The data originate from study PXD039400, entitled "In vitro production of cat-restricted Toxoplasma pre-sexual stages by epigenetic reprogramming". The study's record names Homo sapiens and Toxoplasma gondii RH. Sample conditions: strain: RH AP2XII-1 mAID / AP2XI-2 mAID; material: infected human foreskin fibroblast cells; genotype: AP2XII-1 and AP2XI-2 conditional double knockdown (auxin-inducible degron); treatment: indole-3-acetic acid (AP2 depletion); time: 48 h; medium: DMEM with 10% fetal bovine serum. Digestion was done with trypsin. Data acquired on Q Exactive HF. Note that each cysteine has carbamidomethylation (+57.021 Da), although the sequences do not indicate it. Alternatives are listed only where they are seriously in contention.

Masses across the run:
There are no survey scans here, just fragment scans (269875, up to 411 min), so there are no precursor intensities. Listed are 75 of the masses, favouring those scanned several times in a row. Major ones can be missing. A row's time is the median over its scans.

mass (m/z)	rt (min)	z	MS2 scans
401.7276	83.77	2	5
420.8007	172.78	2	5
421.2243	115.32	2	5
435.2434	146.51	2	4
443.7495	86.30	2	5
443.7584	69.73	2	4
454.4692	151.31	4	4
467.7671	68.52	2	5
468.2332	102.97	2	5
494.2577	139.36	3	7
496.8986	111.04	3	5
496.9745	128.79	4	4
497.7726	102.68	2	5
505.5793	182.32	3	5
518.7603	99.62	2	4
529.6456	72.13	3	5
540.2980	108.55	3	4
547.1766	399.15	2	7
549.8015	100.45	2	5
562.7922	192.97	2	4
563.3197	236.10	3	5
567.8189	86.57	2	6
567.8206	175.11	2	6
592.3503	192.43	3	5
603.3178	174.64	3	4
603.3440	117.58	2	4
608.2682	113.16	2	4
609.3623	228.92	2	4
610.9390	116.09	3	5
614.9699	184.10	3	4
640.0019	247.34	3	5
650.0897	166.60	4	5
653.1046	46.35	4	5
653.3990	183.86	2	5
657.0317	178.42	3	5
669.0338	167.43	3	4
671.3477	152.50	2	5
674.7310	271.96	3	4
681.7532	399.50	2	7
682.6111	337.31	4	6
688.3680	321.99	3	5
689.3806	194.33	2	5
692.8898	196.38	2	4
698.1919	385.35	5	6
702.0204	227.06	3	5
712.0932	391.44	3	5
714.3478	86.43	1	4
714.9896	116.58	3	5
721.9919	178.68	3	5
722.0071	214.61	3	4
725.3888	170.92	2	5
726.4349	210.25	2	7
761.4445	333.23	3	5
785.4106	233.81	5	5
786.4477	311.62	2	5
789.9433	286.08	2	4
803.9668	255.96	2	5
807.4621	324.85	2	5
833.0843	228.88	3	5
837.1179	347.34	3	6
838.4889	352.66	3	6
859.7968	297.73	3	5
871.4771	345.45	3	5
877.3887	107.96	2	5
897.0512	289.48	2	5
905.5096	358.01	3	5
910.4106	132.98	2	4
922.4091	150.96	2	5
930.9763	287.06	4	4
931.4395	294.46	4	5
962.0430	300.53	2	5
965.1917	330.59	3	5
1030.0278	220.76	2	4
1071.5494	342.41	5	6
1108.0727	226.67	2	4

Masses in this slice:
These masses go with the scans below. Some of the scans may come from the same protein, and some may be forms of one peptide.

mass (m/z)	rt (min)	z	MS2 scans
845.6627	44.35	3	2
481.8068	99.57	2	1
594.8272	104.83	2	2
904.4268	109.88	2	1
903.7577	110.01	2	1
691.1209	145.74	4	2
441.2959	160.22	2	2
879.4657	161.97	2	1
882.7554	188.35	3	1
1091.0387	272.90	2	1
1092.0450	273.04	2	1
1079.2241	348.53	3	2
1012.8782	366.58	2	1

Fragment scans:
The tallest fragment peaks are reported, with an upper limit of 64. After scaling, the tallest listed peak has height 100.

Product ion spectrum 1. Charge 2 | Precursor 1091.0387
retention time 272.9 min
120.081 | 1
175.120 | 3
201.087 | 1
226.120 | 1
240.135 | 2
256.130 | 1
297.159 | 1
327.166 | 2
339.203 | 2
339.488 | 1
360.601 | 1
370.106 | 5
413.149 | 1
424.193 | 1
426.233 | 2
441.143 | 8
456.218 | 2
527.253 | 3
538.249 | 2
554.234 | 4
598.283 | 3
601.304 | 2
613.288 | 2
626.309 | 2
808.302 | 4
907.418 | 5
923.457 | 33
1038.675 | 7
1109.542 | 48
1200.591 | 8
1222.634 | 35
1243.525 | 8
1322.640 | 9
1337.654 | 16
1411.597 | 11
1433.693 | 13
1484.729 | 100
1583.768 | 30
Possible identities:
- AEASPAAVFDLWGTNVYVDR (confidence 99%)
Protein: Ribosome biogenesis protein BOP1 homolog (TGRH88_009610, A0A7J6KE04, Toxoplasma gondii)
Annotated peaks:
y12: 1484.729
y9: 1109.542
y10: 1222.634
y8: 923.457
y13: 1583.768
y11: 1337.654
b7: 598.283
b6: 527.253
y1: 175.120
PAAVFD internal: 601.304
PAAV internal: 339.203
PAA internal: 240.135
ASPA internal: 327.166
b5: 456.218
b2: 201.087
ASP internal: 256.130
F immonium: 120.081

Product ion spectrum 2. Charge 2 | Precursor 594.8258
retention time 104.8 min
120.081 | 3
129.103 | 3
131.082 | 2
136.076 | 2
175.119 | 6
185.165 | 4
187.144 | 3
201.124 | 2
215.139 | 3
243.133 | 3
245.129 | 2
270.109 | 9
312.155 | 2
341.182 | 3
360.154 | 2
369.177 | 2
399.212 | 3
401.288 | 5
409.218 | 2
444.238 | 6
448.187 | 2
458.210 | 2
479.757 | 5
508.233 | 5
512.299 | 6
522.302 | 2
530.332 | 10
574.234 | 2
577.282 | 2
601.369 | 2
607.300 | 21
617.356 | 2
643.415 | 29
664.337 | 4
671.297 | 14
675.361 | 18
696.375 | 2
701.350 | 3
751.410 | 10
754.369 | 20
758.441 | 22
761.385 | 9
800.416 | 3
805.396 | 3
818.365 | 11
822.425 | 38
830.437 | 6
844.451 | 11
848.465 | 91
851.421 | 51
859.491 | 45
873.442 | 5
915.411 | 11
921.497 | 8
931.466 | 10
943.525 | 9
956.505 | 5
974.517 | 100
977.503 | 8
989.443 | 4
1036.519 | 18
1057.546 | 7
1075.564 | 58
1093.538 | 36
Possible identities:
- LTDTDLEIIR (confidence 90%)
Protein: Ribosome biogenesis protein BOP1 homolog (TGRH88_009610, A0A7J6KE04, Toxoplasma gondii)
Annotated peaks:
y8: 974.517
y9: 1075.564
y7: 859.491
y5: 643.415
y6: 758.441
y4: 530.332
y9-H2O: 1057.546
y1: 175.119
y8-H2O: 956.505
y3: 401.288
b2: 215.139
a2: 187.144
b3-H2O: 312.155

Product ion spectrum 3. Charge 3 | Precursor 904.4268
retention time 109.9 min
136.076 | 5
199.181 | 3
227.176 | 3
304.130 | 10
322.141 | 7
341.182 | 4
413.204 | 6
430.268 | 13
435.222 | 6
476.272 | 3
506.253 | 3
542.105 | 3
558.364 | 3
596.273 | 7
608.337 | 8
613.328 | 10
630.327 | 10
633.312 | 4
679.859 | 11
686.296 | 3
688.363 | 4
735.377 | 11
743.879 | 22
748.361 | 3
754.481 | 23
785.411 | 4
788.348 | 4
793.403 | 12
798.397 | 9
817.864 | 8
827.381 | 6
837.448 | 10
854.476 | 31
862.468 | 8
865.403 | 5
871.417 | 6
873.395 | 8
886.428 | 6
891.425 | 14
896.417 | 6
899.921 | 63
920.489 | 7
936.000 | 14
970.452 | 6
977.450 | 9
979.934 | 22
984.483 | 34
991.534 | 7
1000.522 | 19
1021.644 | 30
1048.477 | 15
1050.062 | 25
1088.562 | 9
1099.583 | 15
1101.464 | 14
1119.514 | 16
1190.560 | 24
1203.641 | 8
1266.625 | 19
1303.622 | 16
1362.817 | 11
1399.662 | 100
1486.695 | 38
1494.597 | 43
Possible identities:
- GTYLIAMCPGSASPSQQCSVHSLEK isolated at M+3 (confidence 90%)
Protein: Ribosome biogenesis protein BOP1 homolog (TGRH88_009610, A0A7J6KE04, Toxoplasma gondii)
Annotated peaks:
y12: 1399.662
y17^2: 899.921
y13: 1486.695
y18^2: 979.934
b3-H2O: 304.130
y5: 613.328
b3: 322.141
b4: 435.222
Y immonium: 136.076
y4: 476.272

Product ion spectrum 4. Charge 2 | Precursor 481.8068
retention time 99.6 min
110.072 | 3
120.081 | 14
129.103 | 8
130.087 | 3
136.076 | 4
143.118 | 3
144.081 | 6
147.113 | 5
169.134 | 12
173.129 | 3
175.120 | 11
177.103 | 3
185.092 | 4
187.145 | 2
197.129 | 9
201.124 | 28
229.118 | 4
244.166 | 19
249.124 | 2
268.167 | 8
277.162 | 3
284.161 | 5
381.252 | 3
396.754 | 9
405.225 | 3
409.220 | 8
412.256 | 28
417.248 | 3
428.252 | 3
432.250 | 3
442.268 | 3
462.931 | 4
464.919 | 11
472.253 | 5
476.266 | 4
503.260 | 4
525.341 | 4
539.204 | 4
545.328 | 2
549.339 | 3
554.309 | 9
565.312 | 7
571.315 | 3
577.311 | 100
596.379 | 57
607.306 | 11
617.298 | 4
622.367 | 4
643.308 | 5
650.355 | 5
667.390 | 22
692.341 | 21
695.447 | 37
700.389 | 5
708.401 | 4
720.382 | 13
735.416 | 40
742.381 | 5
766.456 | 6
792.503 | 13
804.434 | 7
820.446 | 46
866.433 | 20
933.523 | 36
Possible identities:
- GLPVALPAPK (confidence 99%)
Protein: Ribosome biogenesis protein BOP1 homolog (TGRH88_009610, A0A7J6KE04, Toxoplasma gondii)
Annotated peaks:
y6: 596.379
y7: 695.447
y4: 412.256
y2: 244.166
y8: 792.503
y8^2: 396.754
b3: 268.167
y1-H2O: 129.103
y1: 147.113
y5: 525.341
PVALPA internal: 549.339
a2: 143.118
LPVA internal: 381.252
y1-NH3: 130.087

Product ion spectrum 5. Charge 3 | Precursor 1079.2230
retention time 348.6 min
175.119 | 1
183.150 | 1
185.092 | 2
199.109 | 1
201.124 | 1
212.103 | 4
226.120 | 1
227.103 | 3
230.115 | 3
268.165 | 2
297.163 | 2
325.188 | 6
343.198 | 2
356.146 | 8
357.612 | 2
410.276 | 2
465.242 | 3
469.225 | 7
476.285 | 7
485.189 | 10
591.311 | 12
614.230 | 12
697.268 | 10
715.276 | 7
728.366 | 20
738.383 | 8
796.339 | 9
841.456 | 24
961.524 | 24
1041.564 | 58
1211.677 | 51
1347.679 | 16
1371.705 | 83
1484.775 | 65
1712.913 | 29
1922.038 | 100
Possible identities:
- QTLPEEEETVSAPLGGILCGISILHDSTIR (confidence 90%)
Protein: Ribosome biogenesis protein BOP1 homolog (TGRH88_009610, A0A7J6KE04, Toxoplasma gondii)
Annotated peaks:
y18: 1922.038
y12: 1371.705
y13: 1484.775
y9: 1041.564
y11: 1211.677
y7: 841.456
y18^2: 961.524
y6: 728.366
PEEEE internal: 614.230
y5: 591.311
PEEE internal: 485.189
PEE internal: 356.146
PEEEET internal: 715.276
y4: 476.285
b3-H2O: 325.188
b2-H2O: 212.103
b2: 230.115
PE internal: 227.103
b3: 343.198
PLG internal: 268.165
y1: 175.119
TV internal: 201.124
PE-CO internal: 199.109

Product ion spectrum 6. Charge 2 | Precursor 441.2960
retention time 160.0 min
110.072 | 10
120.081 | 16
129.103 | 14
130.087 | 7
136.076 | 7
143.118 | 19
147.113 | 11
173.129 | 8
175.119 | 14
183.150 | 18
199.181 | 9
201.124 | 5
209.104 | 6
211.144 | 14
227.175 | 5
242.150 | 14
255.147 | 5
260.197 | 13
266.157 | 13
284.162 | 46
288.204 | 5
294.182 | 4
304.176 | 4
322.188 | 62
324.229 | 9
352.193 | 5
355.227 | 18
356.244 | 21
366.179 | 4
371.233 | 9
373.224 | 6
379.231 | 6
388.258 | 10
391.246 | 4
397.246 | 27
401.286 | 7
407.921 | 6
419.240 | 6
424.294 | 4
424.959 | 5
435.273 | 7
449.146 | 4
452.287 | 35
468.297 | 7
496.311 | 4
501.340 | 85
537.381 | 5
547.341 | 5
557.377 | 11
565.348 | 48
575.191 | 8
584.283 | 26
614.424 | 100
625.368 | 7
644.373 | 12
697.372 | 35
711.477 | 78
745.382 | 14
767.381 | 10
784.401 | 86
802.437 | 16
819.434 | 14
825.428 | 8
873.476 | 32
Possible identities:
- GLPLLQLK (confidence 99%)
Protein: Ribosome biogenesis protein BOP1 homolog (TGRH88_009610, A0A7J6KE04, Toxoplasma gondii)
Annotated peaks:
y5: 614.424
y4: 501.340
y6: 711.477
PLLQ internal: 452.287
y6^2: 356.244
a2: 143.118
y1-H2O: 129.103
y2: 260.197
y1: 147.113
y3: 388.258
y3-NH3: 371.233
LPL internal: 324.229
y1-NH3: 130.087

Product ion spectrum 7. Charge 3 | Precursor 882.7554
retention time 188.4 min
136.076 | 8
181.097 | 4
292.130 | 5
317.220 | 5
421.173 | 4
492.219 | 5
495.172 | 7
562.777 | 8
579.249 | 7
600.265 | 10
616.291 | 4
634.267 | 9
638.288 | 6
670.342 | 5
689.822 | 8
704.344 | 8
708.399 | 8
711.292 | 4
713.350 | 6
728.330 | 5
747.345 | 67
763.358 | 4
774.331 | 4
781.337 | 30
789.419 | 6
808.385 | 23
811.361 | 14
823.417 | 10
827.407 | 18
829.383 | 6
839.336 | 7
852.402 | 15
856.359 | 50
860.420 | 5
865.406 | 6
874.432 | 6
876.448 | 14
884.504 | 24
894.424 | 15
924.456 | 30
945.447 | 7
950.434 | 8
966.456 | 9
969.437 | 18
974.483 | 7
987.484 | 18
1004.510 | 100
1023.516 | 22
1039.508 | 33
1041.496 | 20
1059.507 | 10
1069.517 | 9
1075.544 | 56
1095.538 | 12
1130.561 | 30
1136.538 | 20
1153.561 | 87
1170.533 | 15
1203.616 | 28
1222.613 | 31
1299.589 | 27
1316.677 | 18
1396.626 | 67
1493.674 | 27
Possible identities:
- LALPGHAESYNPPEEFLFNEDEK (confidence 99%)
Protein: Ribosome biogenesis protein BOP1 homolog (TGRH88_009610, A0A7J6KE04, Toxoplasma gondii)
Annotated peaks:
b11: 1153.561
y12^2: 747.345
y11: 1396.626
b10: 1039.508
y6: 781.337
b17-H2O^2: 924.456
y12: 1493.674
y10: 1299.589
b11-NH3: 1136.538
y8: 1041.496
y9: 1170.533
y7: 894.424
b9: 876.448
PPEEF internal: 600.265
y5: 634.267
Y immonium: 136.076
y11-H2O^2: 689.822
PGHAES internal: 579.249
PPEEFL internal: 713.350
b8: 789.419
PGHAE internal: 492.219

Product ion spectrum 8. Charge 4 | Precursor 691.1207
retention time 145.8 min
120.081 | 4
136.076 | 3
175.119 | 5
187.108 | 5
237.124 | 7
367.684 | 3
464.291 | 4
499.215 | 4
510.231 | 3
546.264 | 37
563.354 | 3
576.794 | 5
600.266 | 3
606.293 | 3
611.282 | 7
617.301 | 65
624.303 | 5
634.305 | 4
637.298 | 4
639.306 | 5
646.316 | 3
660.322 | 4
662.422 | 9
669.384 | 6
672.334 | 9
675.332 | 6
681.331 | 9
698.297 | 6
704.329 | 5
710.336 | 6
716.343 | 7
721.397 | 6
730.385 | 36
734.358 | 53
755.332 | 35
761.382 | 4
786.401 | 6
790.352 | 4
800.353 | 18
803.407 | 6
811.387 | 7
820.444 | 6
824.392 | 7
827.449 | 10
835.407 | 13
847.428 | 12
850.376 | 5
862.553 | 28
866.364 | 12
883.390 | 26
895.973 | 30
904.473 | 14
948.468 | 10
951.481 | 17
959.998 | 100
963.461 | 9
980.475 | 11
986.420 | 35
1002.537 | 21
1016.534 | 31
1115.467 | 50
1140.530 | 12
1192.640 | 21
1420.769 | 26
Possible identities:
- KLVGAEAISSIDVHPSGEQIIAGAENR (confidence 90%)
Protein: Ribosome biogenesis protein BOP1 homolog (TGRH88_009610, A0A7J6KE04, Toxoplasma gondii)
Annotated peaks:
b19^2: 959.998
y6: 617.301
y5: 546.264
y7: 730.385
b20^2: 1016.534
b18^2: 895.973
b14: 1420.769
b19-NH3^2: 951.481
y1: 175.119
PSGEQ internal: 499.215
Likely interfering peptide: DVDSAIQAMSGIQGSTYDGR [z=3] - y4 510.231, y5 611.282, y7 755.332, y8 883.390, y11 1140.530

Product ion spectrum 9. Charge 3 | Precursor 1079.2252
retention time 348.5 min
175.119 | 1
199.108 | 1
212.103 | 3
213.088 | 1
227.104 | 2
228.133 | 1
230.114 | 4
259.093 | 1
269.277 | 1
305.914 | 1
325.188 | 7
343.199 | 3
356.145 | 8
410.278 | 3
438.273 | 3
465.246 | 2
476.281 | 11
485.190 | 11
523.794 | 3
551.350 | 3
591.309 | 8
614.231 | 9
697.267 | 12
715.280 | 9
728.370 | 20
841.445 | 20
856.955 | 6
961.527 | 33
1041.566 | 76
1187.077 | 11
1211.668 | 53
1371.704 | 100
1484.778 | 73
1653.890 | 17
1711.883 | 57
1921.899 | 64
The same precursor as scan 5 and at about the same time. Shared peaks include that scan's y5, y6, y7, y9, y11, y12, y13 and y18^2.
Possible identities:
- QTLPEEEETVSAPLGGILCGISILHDSTIR (confidence 90%)
Protein: Ribosome biogenesis protein BOP1 homolog (TGRH88_009610, A0A7J6KE04, Toxoplasma gondii)
Annotated peaks:
y12: 1371.704
y9: 1041.566
y13: 1484.778
y16: 1711.883
y11: 1211.668
y18^2: 961.527
y6: 728.370
y7: 841.445
PEEE internal: 485.190
y4: 476.281
PEEEET internal: 715.280
PEEEE internal: 614.231
y5: 591.309
PEE internal: 356.145
b3-H2O: 325.188
b2: 230.114
PLGGI internal: 438.273
PLGGIL internal: 551.350
b2-H2O: 212.103
b3: 343.199
PE internal: 227.104
PE-CO internal: 199.108
LGG internal: 228.133
b2-NH3: 213.088
y1: 175.119
EE internal: 259.093

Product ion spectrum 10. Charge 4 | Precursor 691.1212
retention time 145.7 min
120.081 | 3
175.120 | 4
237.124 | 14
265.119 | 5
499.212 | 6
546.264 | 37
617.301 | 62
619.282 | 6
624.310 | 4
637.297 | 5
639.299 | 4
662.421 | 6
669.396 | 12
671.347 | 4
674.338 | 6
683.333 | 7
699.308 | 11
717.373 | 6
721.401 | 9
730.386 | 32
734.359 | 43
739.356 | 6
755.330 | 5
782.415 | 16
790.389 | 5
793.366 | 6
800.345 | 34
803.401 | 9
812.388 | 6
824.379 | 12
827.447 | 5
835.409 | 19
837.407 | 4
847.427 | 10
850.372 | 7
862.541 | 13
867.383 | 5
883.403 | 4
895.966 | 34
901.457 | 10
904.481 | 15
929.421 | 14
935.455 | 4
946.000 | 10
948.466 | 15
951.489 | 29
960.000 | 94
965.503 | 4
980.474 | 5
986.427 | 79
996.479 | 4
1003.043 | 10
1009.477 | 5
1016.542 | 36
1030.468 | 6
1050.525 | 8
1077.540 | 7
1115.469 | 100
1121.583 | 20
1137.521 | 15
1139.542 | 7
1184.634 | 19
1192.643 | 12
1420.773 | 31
The same precursor as scan 8 and at about the same time. Shared peaks include that scan's b14, b18^2, b19^2, b20^2, y1, y5, y6 and y7.
Possible identities:
- KLVGAEAISSIDVHPSGEQIIAGAENR (confidence 90%)
Protein: Ribosome biogenesis protein BOP1 homolog (TGRH88_009610, A0A7J6KE04, Toxoplasma gondii)
Annotated peaks:
b19^2: 960.000
y6: 617.301
y5: 546.264
b20^2: 1016.542
b18^2: 895.966
y7: 730.386
b14: 1420.773
b19-NH3^2: 951.489
b7: 669.396
y5-NH3^2: 265.119
y13^2: 671.347
y1: 175.120

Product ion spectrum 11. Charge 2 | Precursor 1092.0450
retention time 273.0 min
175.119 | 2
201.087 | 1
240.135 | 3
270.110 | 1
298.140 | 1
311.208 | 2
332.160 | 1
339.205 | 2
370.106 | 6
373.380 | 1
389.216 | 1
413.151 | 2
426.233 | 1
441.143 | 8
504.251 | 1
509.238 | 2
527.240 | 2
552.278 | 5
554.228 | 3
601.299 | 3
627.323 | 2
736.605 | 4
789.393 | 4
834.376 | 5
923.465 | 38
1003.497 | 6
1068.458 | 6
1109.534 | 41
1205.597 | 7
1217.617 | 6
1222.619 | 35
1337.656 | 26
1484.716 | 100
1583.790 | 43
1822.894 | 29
Possible identities:
- AEASPAAVFDLWGTNVYVDR isolated at M+2 (confidence 99%)
Protein: Ribosome biogenesis protein BOP1 homolog (TGRH88_009610, A0A7J6KE04, Toxoplasma gondii)
Annotated peaks:
y12: 1484.716
y13: 1583.790
y9: 1109.534
y8: 923.465
y10: 1222.619
y16: 1822.894
y11: 1337.656
y10-NH3: 1205.597
y4: 552.278
PAAVFD internal: 601.299
PAA internal: 240.135
y1: 175.119
b6: 527.240
PAAV internal: 339.205
b6-H2O: 509.238
b2: 201.087
y3: 389.216

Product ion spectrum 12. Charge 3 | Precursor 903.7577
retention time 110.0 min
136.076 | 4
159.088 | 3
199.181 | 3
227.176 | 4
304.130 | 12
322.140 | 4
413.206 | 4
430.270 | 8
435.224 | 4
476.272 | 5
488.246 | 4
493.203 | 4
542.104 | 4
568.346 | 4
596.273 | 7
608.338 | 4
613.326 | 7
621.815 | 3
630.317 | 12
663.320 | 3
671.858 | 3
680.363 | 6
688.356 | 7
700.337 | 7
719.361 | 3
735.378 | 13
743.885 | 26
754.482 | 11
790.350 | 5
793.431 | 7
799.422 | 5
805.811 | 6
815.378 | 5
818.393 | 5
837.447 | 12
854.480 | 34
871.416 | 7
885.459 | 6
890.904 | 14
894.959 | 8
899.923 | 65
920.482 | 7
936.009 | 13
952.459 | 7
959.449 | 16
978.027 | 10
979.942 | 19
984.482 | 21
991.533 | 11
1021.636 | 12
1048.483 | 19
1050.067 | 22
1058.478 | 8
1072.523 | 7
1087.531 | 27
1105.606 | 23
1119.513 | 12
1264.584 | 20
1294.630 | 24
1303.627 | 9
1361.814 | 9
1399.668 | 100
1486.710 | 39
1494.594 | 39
Possible identities:
- GTYLIAMCPGSASPSQQCSVHSLEK isolated at M+1 (confidence 90%)
Protein: Ribosome biogenesis protein BOP1 homolog (TGRH88_009610, A0A7J6KE04, Toxoplasma gondii)
Annotated peaks:
y12: 1399.668
y17^2: 899.923
y13: 1486.710
y9: 1087.531
y18^2: 979.942
y8: 959.449
b3-H2O: 304.130
y12^2: 700.337
y5: 613.326
y4: 476.272
y7: 799.422
Y immonium: 136.076
b4: 435.224
b3: 322.140

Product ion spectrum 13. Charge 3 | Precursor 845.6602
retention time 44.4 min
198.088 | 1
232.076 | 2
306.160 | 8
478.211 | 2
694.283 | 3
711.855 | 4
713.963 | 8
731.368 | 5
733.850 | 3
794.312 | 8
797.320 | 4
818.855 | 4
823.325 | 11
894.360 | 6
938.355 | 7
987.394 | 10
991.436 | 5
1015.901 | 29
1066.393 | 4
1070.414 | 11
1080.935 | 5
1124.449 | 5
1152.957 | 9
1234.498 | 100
Possible identities:
- ACGSEGADAESEHPAQDESEGDMR (confidence 99%)
Protein: Ribosome biogenesis protein BOP1 homolog (TGRH88_009610, A0A7J6KE04, Toxoplasma gondii)
Annotated peaks:
y11: 1234.498
y19^2: 1015.901
y7: 823.325
y18^2: 987.394
y14^2: 794.312
y2: 306.160
y8: 938.355
y16^2: 894.360
y6: 694.283
y4: 478.211
b2: 232.076

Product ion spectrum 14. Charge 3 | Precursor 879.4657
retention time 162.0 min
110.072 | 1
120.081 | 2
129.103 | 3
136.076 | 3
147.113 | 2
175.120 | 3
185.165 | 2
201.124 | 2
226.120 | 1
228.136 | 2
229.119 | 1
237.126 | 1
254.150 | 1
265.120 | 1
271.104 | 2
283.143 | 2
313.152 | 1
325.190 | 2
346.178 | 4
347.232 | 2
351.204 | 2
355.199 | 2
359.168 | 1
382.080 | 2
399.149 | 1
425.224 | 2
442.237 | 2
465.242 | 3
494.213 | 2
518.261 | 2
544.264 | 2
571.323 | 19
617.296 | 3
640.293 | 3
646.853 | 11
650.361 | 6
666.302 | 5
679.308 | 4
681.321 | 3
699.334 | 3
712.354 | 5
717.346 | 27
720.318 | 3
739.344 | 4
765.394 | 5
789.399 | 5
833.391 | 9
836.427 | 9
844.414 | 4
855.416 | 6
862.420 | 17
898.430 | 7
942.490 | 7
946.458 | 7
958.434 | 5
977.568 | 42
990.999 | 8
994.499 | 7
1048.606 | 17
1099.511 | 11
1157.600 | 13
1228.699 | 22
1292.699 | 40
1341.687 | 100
Possible identities: unidentified

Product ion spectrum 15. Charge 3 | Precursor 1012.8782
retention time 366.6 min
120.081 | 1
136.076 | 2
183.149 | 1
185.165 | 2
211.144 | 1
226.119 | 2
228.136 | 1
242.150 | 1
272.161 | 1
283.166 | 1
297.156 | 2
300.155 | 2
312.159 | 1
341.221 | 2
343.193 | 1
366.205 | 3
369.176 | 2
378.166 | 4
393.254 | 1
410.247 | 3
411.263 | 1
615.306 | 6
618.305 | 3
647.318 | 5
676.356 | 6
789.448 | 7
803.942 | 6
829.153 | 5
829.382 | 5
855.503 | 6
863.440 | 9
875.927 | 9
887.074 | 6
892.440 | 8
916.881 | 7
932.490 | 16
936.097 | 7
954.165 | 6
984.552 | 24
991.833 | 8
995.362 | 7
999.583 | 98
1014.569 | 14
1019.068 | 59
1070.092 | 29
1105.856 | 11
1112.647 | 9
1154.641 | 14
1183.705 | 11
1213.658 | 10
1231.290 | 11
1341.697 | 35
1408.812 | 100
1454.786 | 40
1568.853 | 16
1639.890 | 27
Possible identities:
- VDYLPLSLYCQFQPQALPLLTLSEAR isolated at M+1 (confidence 70%)
Protein: Ribosome biogenesis protein BOP1 homolog (TGRH88_009610, A0A7J6KE04, Toxoplasma gondii), if the peptide is right
Annotated peaks:
y13: 1408.812
y9: 999.583
y11: 1183.705
y7: 789.448
y6: 676.356
b3: 378.166
PQA internal: 297.156
Y immonium: 136.076
F immonium: 120.081
LPLS internal: 411.263

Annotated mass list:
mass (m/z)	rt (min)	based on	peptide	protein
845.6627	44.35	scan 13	ACGSEGADAESEHPAQDESEGDMR	Ribosome biogenesis protein BOP1 homolog (A0A7J6KE04)
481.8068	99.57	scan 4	GLPVALPAPK	Ribosome biogenesis protein BOP1 homolog (A0A7J6KE04)
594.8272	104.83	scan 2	LTDTDLEIIR	Ribosome biogenesis protein BOP1 homolog (A0A7J6KE04)
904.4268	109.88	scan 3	GTYLIAMCPGSASPSQQCSVHSLEK isolated at M+3	Ribosome biogenesis protein BOP1 homolog (A0A7J6KE04)
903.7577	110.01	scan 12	GTYLIAMCPGSASPSQQCSVHSLEK isolated at M+1	Ribosome biogenesis protein BOP1 homolog (A0A7J6KE04)
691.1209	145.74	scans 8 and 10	KLVGAEAISSIDVHPSGEQIIAGAENR	Ribosome biogenesis protein BOP1 homolog (A0A7J6KE04)
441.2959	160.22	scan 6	GLPLLQLK	Ribosome biogenesis protein BOP1 homolog (A0A7J6KE04)
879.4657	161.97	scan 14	unlabelled	-
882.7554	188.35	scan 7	LALPGHAESYNPPEEFLFNEDEK	Ribosome biogenesis protein BOP1 homolog (A0A7J6KE04)
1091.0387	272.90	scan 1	AEASPAAVFDLWGTNVYVDR	Ribosome biogenesis protein BOP1 homolog (A0A7J6KE04)
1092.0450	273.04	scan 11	AEASPAAVFDLWGTNVYVDR isolated at M+2	Ribosome biogenesis protein BOP1 homolog (A0A7J6KE04)
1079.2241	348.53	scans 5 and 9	QTLPEEEETVSAPLGGILCGISILHDSTIR	Ribosome biogenesis protein BOP1 homolog (A0A7J6KE04)
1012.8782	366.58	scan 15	VDYLPLSLYCQFQPQALPLLTLSEAR isolated at M+1 (uncertain)	Ribosome biogenesis protein BOP1 homolog (A0A7J6KE04), if the peptide is right

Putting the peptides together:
- Scans 1, 2, 3, 4, 5, 6, 7, 8, 9, 10, 11, 12 and 13: 9 peptides of Ribosome biogenesis protein BOP1 homolog (TGRH88_009610, A0A7J6KE04, Toxoplasma gondii). These scans cover residues 317-326, 397-416, 425-457, 683-706, 786-793, 801-830, 838-862 and 921-947 of its 1052 residues. Scan 15 may belong here too.